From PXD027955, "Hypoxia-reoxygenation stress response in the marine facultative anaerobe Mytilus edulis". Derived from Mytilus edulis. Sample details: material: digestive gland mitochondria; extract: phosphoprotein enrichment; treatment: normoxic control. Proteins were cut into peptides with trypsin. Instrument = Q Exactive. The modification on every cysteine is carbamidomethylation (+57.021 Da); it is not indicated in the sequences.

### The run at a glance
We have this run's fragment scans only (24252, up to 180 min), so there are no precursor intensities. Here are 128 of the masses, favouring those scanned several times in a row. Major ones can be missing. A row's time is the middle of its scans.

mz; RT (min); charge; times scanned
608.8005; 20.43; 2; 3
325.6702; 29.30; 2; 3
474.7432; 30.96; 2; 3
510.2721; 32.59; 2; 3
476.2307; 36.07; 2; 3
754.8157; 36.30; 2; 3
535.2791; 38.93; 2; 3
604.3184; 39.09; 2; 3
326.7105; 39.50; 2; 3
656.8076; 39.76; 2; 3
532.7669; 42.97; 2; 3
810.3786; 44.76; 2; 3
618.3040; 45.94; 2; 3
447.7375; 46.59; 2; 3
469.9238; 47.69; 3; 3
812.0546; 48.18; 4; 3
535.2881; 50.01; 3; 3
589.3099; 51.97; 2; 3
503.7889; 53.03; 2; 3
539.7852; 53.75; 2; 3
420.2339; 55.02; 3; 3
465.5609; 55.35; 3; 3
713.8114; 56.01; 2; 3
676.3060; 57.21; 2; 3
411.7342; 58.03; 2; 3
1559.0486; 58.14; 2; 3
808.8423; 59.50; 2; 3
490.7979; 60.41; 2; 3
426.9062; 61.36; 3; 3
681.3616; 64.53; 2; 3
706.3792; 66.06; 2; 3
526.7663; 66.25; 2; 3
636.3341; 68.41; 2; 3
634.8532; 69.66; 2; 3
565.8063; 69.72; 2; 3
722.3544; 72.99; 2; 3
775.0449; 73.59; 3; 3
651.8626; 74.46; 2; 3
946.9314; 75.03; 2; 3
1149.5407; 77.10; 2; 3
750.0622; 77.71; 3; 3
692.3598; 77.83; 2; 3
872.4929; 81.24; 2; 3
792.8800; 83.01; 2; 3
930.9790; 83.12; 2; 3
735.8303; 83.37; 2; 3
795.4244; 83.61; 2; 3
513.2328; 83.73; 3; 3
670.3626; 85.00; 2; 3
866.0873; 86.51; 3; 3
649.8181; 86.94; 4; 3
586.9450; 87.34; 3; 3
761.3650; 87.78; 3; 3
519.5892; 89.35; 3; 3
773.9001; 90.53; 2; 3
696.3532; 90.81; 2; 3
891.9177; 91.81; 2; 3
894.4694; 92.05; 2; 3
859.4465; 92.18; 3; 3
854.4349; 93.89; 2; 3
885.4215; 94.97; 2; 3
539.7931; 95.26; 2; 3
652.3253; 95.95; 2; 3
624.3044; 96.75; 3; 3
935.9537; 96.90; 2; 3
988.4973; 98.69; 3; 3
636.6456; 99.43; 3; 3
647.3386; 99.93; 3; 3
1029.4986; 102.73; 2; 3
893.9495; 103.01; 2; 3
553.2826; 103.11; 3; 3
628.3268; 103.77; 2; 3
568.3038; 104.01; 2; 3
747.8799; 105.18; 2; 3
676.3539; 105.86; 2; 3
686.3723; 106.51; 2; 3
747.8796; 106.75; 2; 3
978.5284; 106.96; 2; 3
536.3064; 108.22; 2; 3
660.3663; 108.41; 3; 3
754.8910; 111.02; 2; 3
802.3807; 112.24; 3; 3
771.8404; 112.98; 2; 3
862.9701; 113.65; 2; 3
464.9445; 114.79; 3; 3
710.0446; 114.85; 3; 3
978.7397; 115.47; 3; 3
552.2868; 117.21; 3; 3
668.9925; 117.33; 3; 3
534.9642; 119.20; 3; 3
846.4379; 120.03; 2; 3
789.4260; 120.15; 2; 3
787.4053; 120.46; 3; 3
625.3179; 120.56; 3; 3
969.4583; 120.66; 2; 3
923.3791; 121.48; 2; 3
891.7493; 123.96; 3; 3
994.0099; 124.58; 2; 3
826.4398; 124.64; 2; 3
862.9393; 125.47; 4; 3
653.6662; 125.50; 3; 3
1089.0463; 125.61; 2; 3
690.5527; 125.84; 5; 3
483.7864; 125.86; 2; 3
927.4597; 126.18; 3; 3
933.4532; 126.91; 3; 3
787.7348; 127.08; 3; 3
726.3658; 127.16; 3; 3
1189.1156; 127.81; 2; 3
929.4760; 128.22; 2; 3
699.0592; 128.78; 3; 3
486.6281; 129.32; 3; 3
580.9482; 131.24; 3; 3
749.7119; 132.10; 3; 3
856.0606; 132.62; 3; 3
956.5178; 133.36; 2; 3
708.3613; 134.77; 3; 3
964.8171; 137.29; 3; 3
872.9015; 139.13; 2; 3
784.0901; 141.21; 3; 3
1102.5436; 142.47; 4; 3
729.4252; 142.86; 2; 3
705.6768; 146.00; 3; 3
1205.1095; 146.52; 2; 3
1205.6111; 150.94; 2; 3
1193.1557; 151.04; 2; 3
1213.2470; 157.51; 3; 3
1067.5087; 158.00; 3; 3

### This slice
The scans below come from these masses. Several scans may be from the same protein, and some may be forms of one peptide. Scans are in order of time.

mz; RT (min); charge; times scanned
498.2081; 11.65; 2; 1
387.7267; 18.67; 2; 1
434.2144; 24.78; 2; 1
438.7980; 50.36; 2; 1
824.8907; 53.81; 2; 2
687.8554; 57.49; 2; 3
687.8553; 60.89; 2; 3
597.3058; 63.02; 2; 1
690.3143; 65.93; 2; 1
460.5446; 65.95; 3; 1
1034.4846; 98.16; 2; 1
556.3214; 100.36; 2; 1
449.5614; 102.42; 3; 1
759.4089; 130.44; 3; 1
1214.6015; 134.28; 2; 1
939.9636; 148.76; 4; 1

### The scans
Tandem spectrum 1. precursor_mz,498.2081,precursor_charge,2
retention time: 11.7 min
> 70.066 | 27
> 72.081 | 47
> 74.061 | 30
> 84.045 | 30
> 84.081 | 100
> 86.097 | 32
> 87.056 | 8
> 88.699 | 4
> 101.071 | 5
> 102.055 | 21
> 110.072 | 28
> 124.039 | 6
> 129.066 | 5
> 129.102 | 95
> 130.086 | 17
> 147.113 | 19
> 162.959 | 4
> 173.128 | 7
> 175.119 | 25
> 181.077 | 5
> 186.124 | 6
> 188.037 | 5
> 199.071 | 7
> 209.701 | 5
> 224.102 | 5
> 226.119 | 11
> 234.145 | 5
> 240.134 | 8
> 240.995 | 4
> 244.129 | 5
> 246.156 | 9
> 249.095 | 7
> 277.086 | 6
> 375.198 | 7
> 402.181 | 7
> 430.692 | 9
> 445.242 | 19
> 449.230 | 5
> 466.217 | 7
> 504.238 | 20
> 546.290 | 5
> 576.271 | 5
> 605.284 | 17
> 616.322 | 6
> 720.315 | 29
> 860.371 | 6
What each peak is: {"y1 +R": 175.119, "y2 +A": 246.156, "y3 +E": 375.198, "y4 +E": 504.238, "y5 +T": 605.284, "y6 +D": 720.315, "b2 +AG": 129.066, "y8-64": 860.371, "a2": 101.071, "Imm-T": 74.061, "Imm-E-18": 84.045, "Imm-E": 102.055}
ID: AGM[Oxidation]DTEEAR - 99%
Source protein: KCTD8_12_16 (MEDL_44680, A0A8S3TDT5)

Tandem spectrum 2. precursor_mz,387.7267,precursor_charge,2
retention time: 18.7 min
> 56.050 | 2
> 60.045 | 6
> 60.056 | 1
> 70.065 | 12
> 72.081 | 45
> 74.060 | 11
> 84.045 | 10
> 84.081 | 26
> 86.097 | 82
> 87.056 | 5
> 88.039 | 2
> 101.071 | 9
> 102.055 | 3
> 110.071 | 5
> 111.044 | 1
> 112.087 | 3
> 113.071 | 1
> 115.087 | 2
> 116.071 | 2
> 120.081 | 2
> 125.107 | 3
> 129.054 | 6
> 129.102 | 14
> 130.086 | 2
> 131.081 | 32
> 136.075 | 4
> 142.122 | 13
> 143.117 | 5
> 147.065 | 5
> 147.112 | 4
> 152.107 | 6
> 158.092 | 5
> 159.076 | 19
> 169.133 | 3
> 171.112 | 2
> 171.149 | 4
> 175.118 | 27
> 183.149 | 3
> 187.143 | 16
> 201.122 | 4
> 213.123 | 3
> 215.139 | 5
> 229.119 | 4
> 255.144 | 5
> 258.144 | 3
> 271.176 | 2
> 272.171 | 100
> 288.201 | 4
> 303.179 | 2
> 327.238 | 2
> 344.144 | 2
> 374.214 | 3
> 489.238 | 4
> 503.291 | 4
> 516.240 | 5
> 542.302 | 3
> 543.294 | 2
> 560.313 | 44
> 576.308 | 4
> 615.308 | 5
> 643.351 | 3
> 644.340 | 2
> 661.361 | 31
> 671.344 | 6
What each peak is: {"y1 +R": 175.118, "y2 +L": 288.201, "y4 +SQ": 503.291, "y5 +G": 560.313, "y6 +T": 661.361, "b2 +LT": 215.139, "y1-17": 158.092, "y2-17": 271.176, "y5-18": 542.302, "y6-18": 643.351, "y6-17": 644.340, "a2": 187.143, "Imm-S": 60.045, "Imm-T": 74.060, "Imm-Q-17": 84.045, "Imm-L/I": 86.097, "Imm-Q": 101.071, "Imm-R-17": 112.087}
ID: LTGSQLR - 98%
Source protein: FAD dependent oxidoreductase domain-containing protein (MEDL_7710, A0A8S3QAD1)

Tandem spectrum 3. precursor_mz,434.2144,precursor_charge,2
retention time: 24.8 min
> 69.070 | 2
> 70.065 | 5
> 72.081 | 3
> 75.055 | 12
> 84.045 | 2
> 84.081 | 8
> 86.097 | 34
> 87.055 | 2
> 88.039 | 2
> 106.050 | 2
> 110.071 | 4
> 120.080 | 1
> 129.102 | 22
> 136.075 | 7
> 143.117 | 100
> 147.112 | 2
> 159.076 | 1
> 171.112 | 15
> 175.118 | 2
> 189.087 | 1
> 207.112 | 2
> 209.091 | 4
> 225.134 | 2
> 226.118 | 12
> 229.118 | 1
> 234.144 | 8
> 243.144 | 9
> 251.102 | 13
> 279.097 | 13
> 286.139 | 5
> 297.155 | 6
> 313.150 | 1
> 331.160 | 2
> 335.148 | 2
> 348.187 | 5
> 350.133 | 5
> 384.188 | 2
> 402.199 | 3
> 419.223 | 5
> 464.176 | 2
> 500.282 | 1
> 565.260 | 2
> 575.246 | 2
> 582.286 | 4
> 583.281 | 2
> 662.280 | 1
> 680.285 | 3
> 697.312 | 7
What each peak is: {"y1 +S": 106.050, "y2 +K": 234.144, "y3 +N": 348.187, "y4 +A": 419.223, "y5 +Y": 582.286, "y6 +D": 697.312, "b2 +GI": 171.112, "b3 +D": 286.139, "y1-18": 88.039, "y3-17": 331.160, "y4-17": 402.199, "y5-17": 565.260, "y6-17": 680.285, "a2": 143.117, "internal ID": 229.118, "internal NK": 243.144, "internal DY-28": 251.102, "internal DY": 279.097, "internal DYA": 350.133, "internal DYAN": 464.176, "Imm-K-17": 84.081, "Imm-L/I": 86.097, "Imm-N": 87.055, "Imm-Y": 136.075}
ID: GIDYANKS - 99%
Source protein: Malate dehydrogenase, mitochondrial (MEDL_62807, A0A8S3V8Q7)

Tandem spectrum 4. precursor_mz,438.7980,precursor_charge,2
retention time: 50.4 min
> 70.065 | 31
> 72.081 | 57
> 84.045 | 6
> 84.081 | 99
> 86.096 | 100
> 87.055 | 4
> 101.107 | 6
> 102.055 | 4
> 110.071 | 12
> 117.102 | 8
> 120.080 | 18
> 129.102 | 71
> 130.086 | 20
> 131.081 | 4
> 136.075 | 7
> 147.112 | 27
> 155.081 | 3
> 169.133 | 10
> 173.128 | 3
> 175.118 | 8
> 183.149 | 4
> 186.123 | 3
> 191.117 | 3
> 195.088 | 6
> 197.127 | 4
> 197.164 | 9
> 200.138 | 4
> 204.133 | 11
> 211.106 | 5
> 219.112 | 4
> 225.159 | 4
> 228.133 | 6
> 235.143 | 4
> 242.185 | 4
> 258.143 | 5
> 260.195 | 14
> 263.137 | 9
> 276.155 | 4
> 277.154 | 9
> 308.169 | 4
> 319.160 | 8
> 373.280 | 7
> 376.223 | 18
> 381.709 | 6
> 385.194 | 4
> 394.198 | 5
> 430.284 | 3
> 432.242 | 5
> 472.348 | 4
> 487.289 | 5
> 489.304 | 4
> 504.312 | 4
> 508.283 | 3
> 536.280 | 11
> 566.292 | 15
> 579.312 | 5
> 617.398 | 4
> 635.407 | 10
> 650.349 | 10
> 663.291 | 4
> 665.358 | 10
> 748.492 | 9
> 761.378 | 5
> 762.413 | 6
What each peak is: {"y1 +K": 147.112, "y2 +L": 260.195, "y3 +L": 373.280, "y4 +V": 472.348, "y5 +Y": 635.407, "y6 +L": 748.492, "b2 +KL": 242.185, "b4 +YV": 504.312, "b5 +L": 617.398, "y1-18": 129.102, "y1-17": 130.086, "b2-17": 225.159, "b4-17": 487.289, "a1": 101.107, "precursor-17(2+)": 430.284, "internal LYV": 376.223, "internal LYVL": 489.304, "Imm-V": 72.081, "Imm-K-17": 84.081, "Imm-L/I": 86.096, "Imm-Y": 136.075}
ID: KLYVLLK - 99%
Source protein: protein disulfide-isomerase (MEDL_3783, A0A8S3PWP0)

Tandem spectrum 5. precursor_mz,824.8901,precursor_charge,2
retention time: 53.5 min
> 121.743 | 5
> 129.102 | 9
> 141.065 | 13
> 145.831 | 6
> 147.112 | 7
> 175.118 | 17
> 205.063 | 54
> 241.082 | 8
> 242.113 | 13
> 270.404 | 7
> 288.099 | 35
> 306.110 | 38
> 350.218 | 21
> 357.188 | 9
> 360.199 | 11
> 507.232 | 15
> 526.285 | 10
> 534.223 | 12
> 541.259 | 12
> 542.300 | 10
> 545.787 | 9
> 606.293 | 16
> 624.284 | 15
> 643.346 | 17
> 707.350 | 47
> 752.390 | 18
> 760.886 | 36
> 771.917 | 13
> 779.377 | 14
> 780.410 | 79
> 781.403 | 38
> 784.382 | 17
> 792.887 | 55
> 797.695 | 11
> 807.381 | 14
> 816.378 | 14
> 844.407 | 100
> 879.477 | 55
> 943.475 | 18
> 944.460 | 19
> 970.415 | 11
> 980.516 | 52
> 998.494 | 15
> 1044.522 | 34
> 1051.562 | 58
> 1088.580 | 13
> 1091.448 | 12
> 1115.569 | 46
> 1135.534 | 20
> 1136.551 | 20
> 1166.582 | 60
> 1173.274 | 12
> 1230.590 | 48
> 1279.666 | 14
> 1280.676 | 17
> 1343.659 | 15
What each peak is: {"y1 +R": 175.118, "y3 +AN": 360.199, "y4 +M[Oxidation]": 507.232, "y5 +V": 606.293, "y6 +T": 707.350, "y7 +H": 844.407, "y8 +V": 943.475, "y9 +T": 1044.522, "y10 +A": 1115.569, "y11 +D": 1230.590, "y12 +L": 1343.659, "b2 +M[Oxidation]G": 205.063, "b3 +T": 306.110, "b5 +LD": 534.223, "y5-64": 542.300, "y6-64": 643.346, "y7-64": 780.410, "y8-64": 879.477, "y10-64": 1051.562, "y11-64": 1166.582, "y12-64": 1279.666, "b2-64": 141.065, "b3-64": 242.113, "b3-18": 288.099, "b6-64": 541.259, "precursor-64(2+)": 792.887, "precursor-17(2+)": 816.378, "y12-64+i": 1280.676}
ID: M[Oxidation]GTLDATVHTVM[Oxidation]ANR - 99%
Source protein: protein disulfide-isomerase (MEDL_3783, A0A8S3PWP0)

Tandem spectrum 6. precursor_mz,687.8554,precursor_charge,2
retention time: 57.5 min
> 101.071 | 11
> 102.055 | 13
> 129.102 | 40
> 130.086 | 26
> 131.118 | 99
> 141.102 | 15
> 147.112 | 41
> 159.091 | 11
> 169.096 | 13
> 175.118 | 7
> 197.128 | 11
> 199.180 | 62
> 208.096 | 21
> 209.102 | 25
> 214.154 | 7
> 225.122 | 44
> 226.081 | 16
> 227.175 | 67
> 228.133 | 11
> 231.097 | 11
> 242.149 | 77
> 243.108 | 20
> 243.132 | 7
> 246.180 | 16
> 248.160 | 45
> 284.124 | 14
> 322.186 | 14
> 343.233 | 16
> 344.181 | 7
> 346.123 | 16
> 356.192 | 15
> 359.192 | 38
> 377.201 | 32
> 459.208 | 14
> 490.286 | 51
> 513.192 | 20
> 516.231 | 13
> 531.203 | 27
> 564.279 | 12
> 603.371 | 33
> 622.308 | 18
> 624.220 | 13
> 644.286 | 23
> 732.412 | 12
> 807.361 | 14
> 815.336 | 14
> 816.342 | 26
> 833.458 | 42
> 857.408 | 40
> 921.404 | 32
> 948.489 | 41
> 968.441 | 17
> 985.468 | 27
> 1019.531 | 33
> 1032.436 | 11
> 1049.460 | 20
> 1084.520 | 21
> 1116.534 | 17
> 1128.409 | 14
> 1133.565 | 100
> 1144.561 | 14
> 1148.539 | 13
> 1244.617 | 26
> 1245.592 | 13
What each peak is: {"y1 +K": 147.112, "y2 +T": 248.160, "y3 +E": 377.201, "y4 +I": 490.286, "y5 +I": 603.371, "y6 +E": 732.412, "y7 +T": 833.458, "y8 +D": 948.489, "y9 +A": 1019.531, "y10 +N": 1133.565, "b2 +LQ": 242.149, "b3 +N": 356.192, "y1-18": 129.102, "y1-17": 130.086, "y3-18": 359.192, "y10-17": 1116.534, "y11-18(2+)": 622.308, "b2-17": 225.122, "a2": 214.154, "internal TE": 231.097, "internal QN": 243.108, "internal EI": 243.132, "internal TEI": 344.181, "internal DTE": 346.123, "internal DTEI": 459.208, "Imm-Q": 101.071, "Imm-E": 102.055}
ID: LQNADTEIIETK - 90%
Source protein: Malate dehydrogenase, mitochondrial (MEDL_62807, A0A8S3V8Q7)
Likely also present: LLVQNQDEM[Oxidation]LR (2+, m/z 687.85): y1 175.118, b2 227.175, y4 564.279, y6 807.361, y7 921.404, y8 1049.460, y9 1148.539

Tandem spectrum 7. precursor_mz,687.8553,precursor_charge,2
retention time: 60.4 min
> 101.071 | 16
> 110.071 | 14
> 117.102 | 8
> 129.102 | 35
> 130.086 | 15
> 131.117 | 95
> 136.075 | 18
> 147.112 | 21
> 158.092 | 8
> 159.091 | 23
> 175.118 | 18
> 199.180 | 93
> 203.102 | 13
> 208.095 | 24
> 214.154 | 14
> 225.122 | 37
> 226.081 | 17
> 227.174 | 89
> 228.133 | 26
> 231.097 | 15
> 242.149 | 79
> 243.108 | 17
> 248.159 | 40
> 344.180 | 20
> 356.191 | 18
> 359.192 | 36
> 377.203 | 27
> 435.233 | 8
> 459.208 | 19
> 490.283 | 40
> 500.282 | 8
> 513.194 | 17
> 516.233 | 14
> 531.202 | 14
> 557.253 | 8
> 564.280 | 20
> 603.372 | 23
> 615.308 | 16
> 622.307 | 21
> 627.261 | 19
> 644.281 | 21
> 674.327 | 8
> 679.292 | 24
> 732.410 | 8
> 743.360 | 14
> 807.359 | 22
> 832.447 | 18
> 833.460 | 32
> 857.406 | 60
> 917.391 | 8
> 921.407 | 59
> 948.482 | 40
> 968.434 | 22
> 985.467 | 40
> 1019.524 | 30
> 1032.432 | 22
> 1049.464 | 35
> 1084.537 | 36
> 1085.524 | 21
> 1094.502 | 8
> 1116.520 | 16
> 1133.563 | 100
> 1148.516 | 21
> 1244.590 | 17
Same precursor as scan 6, but 3 min later. Shared peaks include scan 6's y3, y4, y5, y6, y7, y8, y9 and y10.
What each peak is: {"y1 +K": 147.112, "y2 +T": 248.159, "y3 +E": 377.203, "y4 +I": 490.283, "y5 +I": 603.372, "y6 +E": 732.410, "y7 +T": 833.460, "y8 +D": 948.482, "y9 +A": 1019.524, "y10 +N": 1133.563, "b2 +LQ": 242.149, "b3 +N": 356.191, "y1-18": 129.102, "y1-17": 130.086, "y3-18": 359.192, "y11-17": 1244.590, "y11-18(2+)": 622.307, "b2-17": 225.122, "a2": 214.154, "internal TEI": 344.180, "internal DTEI": 459.208, "Imm-Q": 101.071}
ID: LQNADTEIIETK - 90%
Source protein: Malate dehydrogenase, mitochondrial (MEDL_62807, A0A8S3V8Q7)
Likely also present: LLVQNQDEM[Oxidation]LR (2+, m/z 687.86): y1 175.118, b2 227.174, y3 435.233, y4 564.280, y6 807.359, y7 921.407, y8 1049.464

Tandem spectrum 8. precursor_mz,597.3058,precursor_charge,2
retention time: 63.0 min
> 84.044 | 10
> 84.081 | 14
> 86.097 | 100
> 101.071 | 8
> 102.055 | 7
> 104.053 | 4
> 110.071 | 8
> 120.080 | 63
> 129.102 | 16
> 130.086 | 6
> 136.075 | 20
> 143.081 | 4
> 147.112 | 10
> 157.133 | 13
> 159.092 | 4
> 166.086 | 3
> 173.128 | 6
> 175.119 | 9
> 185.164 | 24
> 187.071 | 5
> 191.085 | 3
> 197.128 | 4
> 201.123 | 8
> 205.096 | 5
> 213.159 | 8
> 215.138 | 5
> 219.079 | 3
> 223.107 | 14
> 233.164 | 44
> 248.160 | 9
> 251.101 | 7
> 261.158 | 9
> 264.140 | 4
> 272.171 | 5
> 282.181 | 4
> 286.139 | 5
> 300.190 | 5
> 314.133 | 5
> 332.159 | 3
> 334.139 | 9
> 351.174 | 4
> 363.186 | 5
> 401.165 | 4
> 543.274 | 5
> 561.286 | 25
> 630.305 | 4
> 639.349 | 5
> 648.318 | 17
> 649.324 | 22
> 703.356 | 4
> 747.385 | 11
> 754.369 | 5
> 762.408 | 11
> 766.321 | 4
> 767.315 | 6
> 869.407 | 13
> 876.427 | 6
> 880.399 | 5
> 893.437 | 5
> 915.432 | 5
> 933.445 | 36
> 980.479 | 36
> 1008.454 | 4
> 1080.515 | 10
What each peak is: {"y1 +K": 147.112, "y2 +T": 248.160, "y3 +D": 363.186, "y5 +PT": 561.286, "y6 +S": 648.318, "y7 +V": 747.385, "y8 +E": 876.427, "y9 +G": 933.445, "y10 +F": 1080.515, "b2 +IF": 261.158, "y1-18": 129.102, "y1-17": 130.086, "y5-18": 543.274, "y6-18": 630.305, "y9-18": 915.432, "a2": 233.164, "internal GE": 187.071, "internal FG": 205.096, "internal GEV": 286.139, "internal PTD": 314.133, "internal FGE": 334.139, "internal SPTD": 401.165, "Imm-E-18": 84.044, "Imm-K-17": 84.081, "Imm-L/I": 86.097, "Imm-E": 102.055, "Imm-F": 120.080}
ID: IFGEVSPTDTK - 99%
Source protein: Small ribosomal subunit protein mS33 (MEDL_52401, A0A8S3UCA5)

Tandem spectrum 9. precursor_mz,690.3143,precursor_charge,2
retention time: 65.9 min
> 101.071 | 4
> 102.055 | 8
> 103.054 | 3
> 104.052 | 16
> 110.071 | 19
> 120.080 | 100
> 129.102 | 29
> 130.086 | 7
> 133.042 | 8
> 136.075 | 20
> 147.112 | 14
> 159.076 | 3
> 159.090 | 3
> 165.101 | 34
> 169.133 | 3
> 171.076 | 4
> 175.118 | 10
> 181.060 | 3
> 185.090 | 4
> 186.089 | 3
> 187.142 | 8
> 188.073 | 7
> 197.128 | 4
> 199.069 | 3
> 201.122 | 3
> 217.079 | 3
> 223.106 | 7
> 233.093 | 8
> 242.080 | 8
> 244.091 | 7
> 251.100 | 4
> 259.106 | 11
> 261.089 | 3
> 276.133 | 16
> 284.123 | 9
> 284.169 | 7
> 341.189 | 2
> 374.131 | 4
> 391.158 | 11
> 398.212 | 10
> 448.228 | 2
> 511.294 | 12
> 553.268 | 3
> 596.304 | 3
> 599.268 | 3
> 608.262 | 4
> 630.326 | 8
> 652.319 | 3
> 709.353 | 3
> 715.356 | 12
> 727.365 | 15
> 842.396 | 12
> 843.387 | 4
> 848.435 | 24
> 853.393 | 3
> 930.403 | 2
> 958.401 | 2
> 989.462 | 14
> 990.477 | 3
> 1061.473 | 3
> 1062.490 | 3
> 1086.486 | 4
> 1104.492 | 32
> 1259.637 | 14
What each peak is: {"y1 +K": 147.112, "y2 +H": 284.169, "y3 +G": 341.189, "y4 +G": 398.212, "y5 +L": 511.294, "y7 +SE": 727.365, "y8 +D": 842.396, "y9 +F": 989.462, "y10 +D": 1104.492, "b2 +FQ": 276.133, "b3 +D": 391.158, "y1-18": 129.102, "y1-17": 130.086, "y7-18": 709.353, "y10-18": 1086.486, "b2-17": 259.106, "b3-17": 374.131, "internal SE-18": 199.069, "internal SE": 217.079, "internal QD": 244.091, "Imm-Q": 101.071, "Imm-E": 102.055, "Imm-H": 110.071, "Imm-F": 120.080}
ID: FQDFDSELGGHK - 99%
Source protein: CYP20A (MEDL_27626, A0A8S3RXN7)

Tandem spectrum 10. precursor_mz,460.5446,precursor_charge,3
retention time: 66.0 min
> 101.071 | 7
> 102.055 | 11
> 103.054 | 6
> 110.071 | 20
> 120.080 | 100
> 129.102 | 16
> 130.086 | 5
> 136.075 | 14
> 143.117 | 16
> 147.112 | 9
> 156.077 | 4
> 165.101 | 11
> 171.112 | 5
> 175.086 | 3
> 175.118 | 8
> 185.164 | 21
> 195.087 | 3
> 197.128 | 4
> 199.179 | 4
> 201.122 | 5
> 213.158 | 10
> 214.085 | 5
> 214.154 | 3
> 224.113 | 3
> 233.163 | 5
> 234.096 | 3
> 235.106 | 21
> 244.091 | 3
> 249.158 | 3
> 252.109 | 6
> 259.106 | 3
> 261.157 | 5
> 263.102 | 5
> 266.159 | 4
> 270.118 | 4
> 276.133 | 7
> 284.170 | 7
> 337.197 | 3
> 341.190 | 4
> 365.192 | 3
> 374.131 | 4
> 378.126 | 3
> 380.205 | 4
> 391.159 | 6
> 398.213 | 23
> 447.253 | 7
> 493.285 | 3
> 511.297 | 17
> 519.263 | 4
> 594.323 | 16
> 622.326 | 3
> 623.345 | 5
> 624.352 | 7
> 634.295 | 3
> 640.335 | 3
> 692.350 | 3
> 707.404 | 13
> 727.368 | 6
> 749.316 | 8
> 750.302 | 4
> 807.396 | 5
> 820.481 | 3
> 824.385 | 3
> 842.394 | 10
Same neutral mass as scan 9, in a different charge state and at about the same time. Shared peaks include that scan's b3, y1, y2, y3, y4, y5, y7 and y8.
What each peak is: {"y1 +K": 147.112, "y2 +H": 284.170, "y3 +G": 341.190, "y4 +G": 398.213, "y5 +L": 511.297, "y6 +E": 640.335, "y7 +S": 727.368, "y8 +D": 842.394, "b2 +FQ": 276.133, "b3 +D": 391.159, "y1-18": 129.102, "y1-17": 130.086, "y2-18": 266.159, "y4-18": 380.205, "y6-18": 622.326, "y8-18": 824.385, "b2-17": 259.106, "b3-17": 374.131, "internal LG-28": 143.117, "internal LG": 171.112, "internal GH": 195.087, "internal DF-28": 235.106, "internal QD": 244.091, "internal GGH": 252.109, "internal DF": 263.102, "internal LGGH": 365.192, "internal DFD": 378.126, "Imm-Q": 101.071, "Imm-E": 102.055, "Imm-H": 110.071, "Imm-F": 120.080}
ID: FQDFDSELGGHK - 99%
Source protein: CYP20A (MEDL_27626, A0A8S3RXN7)

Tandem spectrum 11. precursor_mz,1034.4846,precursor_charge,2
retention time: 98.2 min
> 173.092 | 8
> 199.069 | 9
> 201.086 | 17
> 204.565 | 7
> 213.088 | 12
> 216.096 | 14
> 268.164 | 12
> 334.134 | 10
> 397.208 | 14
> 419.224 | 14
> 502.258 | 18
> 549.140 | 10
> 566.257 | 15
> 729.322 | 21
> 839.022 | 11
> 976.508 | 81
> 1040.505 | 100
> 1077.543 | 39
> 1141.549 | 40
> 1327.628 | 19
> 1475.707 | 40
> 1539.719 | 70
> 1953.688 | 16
What each peak is: {"y5": 419.224, "y6 +M[Oxidation]": 566.257, "y7 +Y": 729.322, "y10 +PTL": 1040.505, "y11 +T": 1141.549, "y12 +W": 1327.628, "y14 +PD": 1539.719, "b2 +EA": 201.086, "y6-64": 502.258, "y10-64": 976.508, "y14-64": 1475.707, "b4-18": 397.208, "a2": 173.092, "internal PD": 213.088, "internal TN": 216.096}
ID: EAITNPDWTPTLYM[Oxidation]GTGGK - 90%
Source protein: FAD dependent oxidoreductase domain-containing protein (MEDL_7710, A0A8S3QAD1)

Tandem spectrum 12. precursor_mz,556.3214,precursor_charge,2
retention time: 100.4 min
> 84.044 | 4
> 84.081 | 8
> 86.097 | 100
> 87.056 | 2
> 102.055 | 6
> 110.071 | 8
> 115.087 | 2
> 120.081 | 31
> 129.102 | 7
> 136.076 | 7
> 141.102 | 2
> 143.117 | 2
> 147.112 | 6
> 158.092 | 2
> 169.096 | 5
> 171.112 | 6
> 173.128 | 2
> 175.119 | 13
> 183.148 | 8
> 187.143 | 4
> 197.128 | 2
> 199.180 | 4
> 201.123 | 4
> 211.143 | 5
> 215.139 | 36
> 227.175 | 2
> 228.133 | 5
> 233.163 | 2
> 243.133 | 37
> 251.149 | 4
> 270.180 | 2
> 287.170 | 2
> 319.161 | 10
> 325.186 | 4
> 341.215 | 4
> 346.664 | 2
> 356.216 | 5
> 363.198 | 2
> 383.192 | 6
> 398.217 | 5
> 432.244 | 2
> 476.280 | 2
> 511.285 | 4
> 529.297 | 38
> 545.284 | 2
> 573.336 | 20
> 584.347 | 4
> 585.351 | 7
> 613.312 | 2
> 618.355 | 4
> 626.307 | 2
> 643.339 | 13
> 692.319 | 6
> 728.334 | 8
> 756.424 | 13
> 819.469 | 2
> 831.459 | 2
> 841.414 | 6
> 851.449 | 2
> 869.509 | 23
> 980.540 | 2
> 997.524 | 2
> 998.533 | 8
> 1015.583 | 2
What each peak is: {"y1 +K": 147.112, "y3 +GD": 319.161, "y4 +L": 432.244, "y5 +P": 529.297, "y6 +N": 643.339, "y7 +L": 756.424, "y8 +L": 869.509, "b2 +IE": 243.133, "b3 +L": 356.216, "y1-18": 129.102, "y5-18": 511.285, "y6-17": 626.307, "y9-18": 980.540, "a2": 215.139, "internal LG-28": 143.117, "internal LG": 171.112, "internal PL-28": 183.148, "internal LL-28": 199.180, "internal PL": 211.143, "internal LL": 227.175, "internal LN": 228.133, "internal LNP": 325.186, "internal LLN": 341.215, "internal PLGD": 383.192, "Imm-E-18": 84.044, "Imm-K-17": 84.081, "Imm-L/I": 86.097, "Imm-N": 87.056, "Imm-E": 102.055}
ID: IELLNPLGDK - 99%
Source protein: Methylmalonyl-CoA epimerase, mitochondrial (MEDL_51473, A0A8S3TZP0)
Likely also present: LHFFM[Oxidation]PGFVPLTSR (3+, m/z 555.63): y1 175.119, b2 251.149, y3 363.198, b3 398.217, y4 476.280, b4 545.284, y5 573.336, b5 692.319, y7 819.469

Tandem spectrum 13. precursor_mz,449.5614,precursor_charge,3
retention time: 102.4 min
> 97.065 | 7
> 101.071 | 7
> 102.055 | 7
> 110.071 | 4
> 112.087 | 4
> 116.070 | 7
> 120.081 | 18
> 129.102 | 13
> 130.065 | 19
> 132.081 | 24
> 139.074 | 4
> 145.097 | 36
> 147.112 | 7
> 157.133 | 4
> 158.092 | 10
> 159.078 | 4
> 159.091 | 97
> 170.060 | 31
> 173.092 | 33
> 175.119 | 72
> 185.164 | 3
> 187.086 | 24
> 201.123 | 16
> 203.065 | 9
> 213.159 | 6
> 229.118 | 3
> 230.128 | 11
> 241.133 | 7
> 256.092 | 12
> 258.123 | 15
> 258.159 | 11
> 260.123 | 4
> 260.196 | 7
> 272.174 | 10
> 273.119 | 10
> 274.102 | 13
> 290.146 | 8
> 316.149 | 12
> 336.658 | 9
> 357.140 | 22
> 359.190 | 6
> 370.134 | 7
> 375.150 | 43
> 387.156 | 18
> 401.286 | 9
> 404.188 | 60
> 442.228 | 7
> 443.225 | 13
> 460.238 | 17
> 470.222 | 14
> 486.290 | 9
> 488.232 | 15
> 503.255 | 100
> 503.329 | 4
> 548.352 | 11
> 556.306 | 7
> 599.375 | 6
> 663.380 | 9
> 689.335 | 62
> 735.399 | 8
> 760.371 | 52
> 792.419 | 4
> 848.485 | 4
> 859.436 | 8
What each peak is: {"y1 +R": 175.119, "y2 +D": 290.146, "y3 +N": 404.188, "y4 +V": 503.255, "y5 +W": 689.335, "y6 +A": 760.371, "y7 +V": 859.436, "b2 +TA": 173.092, "b3 +S": 260.123, "b4 +D": 375.150, "b5 +I": 488.232, "y1-17": 158.092, "y2-17": 273.119, "y5-17(2+)": 336.658, "b4-18": 357.140, "b5-18": 470.222, "a2": 145.097, "a5": 460.238, "internal AS": 159.078, "internal IV-28": 185.164, "internal DI-28": 201.123, "internal SD": 203.065, "internal IV": 213.159, "internal DI": 229.118, "internal AW-28": 230.128, "internal ASD-18": 256.092, "internal AW": 258.123, "internal ASD": 274.102, "internal SDI": 316.149, "Imm-R-17": 112.087, "Imm-W": 159.091}
ID: TASDIVAWVNDR - 99%
Source protein: protein disulfide-isomerase (MEDL_3783, A0A8S3PWP0)

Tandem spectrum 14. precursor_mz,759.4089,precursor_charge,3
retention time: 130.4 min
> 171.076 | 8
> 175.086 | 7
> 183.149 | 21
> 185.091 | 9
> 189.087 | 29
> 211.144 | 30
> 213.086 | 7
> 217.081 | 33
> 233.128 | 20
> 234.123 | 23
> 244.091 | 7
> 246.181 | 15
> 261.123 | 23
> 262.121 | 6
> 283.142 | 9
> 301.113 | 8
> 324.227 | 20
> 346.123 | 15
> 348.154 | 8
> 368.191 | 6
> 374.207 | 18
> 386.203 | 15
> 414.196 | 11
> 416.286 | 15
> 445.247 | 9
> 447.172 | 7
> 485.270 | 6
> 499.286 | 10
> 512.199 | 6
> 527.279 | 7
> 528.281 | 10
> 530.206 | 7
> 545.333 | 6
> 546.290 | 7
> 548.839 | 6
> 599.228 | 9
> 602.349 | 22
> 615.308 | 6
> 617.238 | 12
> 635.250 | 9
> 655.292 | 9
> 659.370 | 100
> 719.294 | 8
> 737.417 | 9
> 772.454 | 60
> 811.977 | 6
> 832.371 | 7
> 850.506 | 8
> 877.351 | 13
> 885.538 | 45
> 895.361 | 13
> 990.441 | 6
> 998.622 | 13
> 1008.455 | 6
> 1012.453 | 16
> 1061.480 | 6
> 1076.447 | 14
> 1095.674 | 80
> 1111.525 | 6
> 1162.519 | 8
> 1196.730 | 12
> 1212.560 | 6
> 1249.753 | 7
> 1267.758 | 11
What each peak is: {"y2 +VK": 246.181, "y4 +GI": 416.286, "y5 +E": 545.333, "y6 +G": 602.349, "y7 +G": 659.370, "y8 +L": 772.454, "y9 +L": 885.538, "y10 +L": 998.622, "y11 +P": 1095.674, "y12 +T": 1196.730, "y13 +A": 1267.758, "b2 +SE": 217.081, "b3 +E": 346.123, "b4 +T": 447.172, "b6 +TS": 635.250, "b8 +PY": 895.361, "b9 +L": 1008.455, "y13-18": 1249.753, "y16-18(2+)": 811.977, "b5-18": 530.206, "b6-18": 617.238, "b8-18": 877.351, "b9-18": 990.441, "b10-18": 1061.480, "b11-18": 1162.519, "a2": 189.087, "internal PL-28": 183.149, "internal SP": 185.091, "internal PL": 211.144, "internal PY-28": 233.128, "internal GGE": 244.091, "internal PY": 261.123, "internal GGEG": 301.113, "internal PLL": 324.227, "internal SPY": 348.154, "internal PYL": 374.207, "internal PYLA": 445.247, "internal PYLAT": 546.290}
ID: SEETTSPYLATPLLLGGEGIVK selected as M+1 - 99%
Source protein: Malate dehydrogenase, mitochondrial (MEDL_62807, A0A8S3V8Q7)

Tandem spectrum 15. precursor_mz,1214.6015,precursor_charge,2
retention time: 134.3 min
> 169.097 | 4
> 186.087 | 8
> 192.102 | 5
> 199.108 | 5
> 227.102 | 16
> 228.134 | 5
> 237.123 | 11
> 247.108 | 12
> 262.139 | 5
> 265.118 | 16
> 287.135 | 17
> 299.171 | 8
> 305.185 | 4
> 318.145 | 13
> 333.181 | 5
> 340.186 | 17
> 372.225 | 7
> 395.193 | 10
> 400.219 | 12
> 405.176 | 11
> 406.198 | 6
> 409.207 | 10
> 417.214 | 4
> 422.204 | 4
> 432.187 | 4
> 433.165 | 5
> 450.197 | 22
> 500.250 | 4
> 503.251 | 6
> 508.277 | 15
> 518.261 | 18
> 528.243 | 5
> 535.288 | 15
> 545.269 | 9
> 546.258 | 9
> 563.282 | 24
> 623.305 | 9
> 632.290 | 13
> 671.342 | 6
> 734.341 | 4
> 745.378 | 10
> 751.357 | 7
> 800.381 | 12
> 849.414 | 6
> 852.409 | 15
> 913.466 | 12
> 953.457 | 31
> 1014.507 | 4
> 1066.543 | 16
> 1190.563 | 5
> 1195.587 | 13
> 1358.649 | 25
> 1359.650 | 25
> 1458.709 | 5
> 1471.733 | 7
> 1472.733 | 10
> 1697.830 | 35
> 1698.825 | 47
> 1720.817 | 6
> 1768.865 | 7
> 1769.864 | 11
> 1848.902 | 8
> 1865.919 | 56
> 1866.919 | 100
What each peak is: {"y2 +DK": 262.139, "y3 +F": 409.207, "y4 +V": 508.277, "y5 +D": 623.305, "y6 +Q": 751.357, "y7 +T": 852.409, "y8 +T": 953.457, "y9 +I": 1066.543, "y10 +E": 1195.587, "y11 +Y": 1358.649, "y12 +I": 1471.733, "y14 +PE": 1697.830, "y14(2+)": 849.414, "y15 +A": 1768.865, "y16 +P": 1865.919, "b2 +YT": 265.118, "b4 +AN": 450.197, "b5 +L": 563.282, "y6-17": 734.341, "y16-17": 1848.902, "b2-18": 247.108, "b3-18": 318.145, "b4-18": 432.187, "b5-18": 545.269, "b5-17": 546.258, "b13-17": 1458.709, "a2": 237.123, "a4": 422.204, "a5": 535.288, "internal PA": 169.097, "internal AN": 186.087, "internal PE-28": 199.108, "internal PE": 227.102, "internal NL": 228.134, "internal TAN": 287.135, "internal ANL": 299.171, "internal PEI": 340.186, "internal PAPE": 395.193, "internal TANL": 400.219, "internal EIY": 406.198, "internal PEIY": 503.251, "internal PEIYE": 632.290, "internal PAPEIY": 671.342, "internal PEIYEI": 745.378, "y11+i": 1359.650, "y12+i": 1472.733, "y14+i": 1698.825, "y15+i": 1769.864, "y16+i": 1866.919}
ID: YTANLPAPEIYEITTQDVFDK - 99%
Source protein: protein disulfide-isomerase (MEDL_3783, A0A8S3PWP0)

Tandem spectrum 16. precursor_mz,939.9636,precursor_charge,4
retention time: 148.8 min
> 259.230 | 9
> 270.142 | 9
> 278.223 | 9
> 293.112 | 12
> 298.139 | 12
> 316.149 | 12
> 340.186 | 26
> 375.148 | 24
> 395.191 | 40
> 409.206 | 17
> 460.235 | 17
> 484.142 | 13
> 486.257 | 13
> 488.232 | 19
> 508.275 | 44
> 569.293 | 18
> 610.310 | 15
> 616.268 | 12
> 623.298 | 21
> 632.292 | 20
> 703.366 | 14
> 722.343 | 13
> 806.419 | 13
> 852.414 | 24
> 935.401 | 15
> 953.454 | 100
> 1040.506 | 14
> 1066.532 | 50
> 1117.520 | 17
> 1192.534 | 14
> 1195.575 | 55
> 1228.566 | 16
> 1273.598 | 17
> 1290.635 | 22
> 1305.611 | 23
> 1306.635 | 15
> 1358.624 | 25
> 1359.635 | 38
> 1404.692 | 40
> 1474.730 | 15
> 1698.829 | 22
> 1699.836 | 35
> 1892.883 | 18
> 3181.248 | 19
What each peak is: {"y3 +FDK": 409.206, "y4 +V": 508.275, "y5 +D": 623.298, "y7 +TQ": 852.414, "y8 +T": 953.454, "y9 +I": 1066.532, "y10 +E": 1195.575, "y11 +Y": 1358.624, "b4": 375.148, "b5 +I": 488.232, "b6-18": 569.293, "b10-17": 1040.506, "a5": 460.235, "internal YE": 293.112, "internal APE": 298.139, "internal SDI": 316.149, "internal PEI": 340.186, "internal PAPE": 395.191, "internal PEIYE": 632.292, "y11+i": 1359.635}
ID: TASDIVAWVNDRYTAN[Deamidated]LPAPEIYEITTQDVFDK - 40% or TASDIVAWVN[Deamidated]DRYTANLPAPEIYEITTQDVFDK - 30% or TASDIVAWVNDRYTANLPAPEIYEITTQDVFDK selected as M+1 - 20%
Either deamidation, or the instrument picked a heavier isotope.
Source protein: protein disulfide-isomerase (MEDL_3783, A0A8S3PWP0)

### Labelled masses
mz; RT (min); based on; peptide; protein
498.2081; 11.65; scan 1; AGM[Oxidation]DTEEAR; KCTD8_12_16 (A0A8S3TDT5)
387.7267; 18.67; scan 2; LTGSQLR; FAD dependent oxidoreductase domain-containing protein (A0A8S3QAD1)
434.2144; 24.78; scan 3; GIDYANKS; Malate dehydrogenase, mitochondrial (A0A8S3V8Q7)
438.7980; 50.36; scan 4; KLYVLLK; protein disulfide-isomerase (A0A8S3PWP0)
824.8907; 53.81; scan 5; M[Oxidation]GTLDATVHTVM[Oxidation]ANR; protein disulfide-isomerase (A0A8S3PWP0)
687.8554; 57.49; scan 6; LQNADTEIIETK; Malate dehydrogenase, mitochondrial (A0A8S3V8Q7)
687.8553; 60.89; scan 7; LQNADTEIIETK; Malate dehydrogenase, mitochondrial (A0A8S3V8Q7)
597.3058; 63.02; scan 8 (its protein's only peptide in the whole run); IFGEVSPTDTK; Small ribosomal subunit protein mS33 (A0A8S3UCA5) (rests on one peptide)
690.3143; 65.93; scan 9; FQDFDSELGGHK; CYP20A (A0A8S3RXN7)
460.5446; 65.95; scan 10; FQDFDSELGGHK; CYP20A (A0A8S3RXN7)
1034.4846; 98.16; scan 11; EAITNPDWTPTLYM[Oxidation]GTGGK; FAD dependent oxidoreductase domain-containing protein (A0A8S3QAD1)
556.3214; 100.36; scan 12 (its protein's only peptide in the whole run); IELLNPLGDK; Methylmalonyl-CoA epimerase, mitochondrial (A0A8S3TZP0) (rests on one peptide)
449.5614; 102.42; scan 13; TASDIVAWVNDR; protein disulfide-isomerase (A0A8S3PWP0)
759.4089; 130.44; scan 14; SEETTSPYLATPLLLGGEGIVK selected as M+1; Malate dehydrogenase, mitochondrial (A0A8S3V8Q7)
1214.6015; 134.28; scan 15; YTANLPAPEIYEITTQDVFDK; protein disulfide-isomerase (A0A8S3PWP0)
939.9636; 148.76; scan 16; TASDIVAWVNDRYTAN[Deamidated]LPAPEIYEITTQDVFDK (uncertain); protein disulfide-isomerase (A0A8S3PWP0)

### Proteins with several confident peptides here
- Scans 2 and 11: 2 peptides of FAD dependent oxidoreductase domain-containing protein (MEDL_7710, A0A8S3QAD1). These scans cover residues 326-332 and 586-604 of its 615 residues.
- Scans 3, 6, 7 and 14: 3 peptides of Malate dehydrogenase, mitochondrial (MEDL_62807, A0A8S3V8Q7). These scans cover residues 234-245, 284-305 and 334-341 of its 341 residues.
- Scans 4, 5, 13, 15 and 16: 5 peptides of protein disulfide-isomerase (MEDL_3783, A0A8S3PWP0). These scans cover residues 70-84, 114-146 and 224-230 of its 294 residues.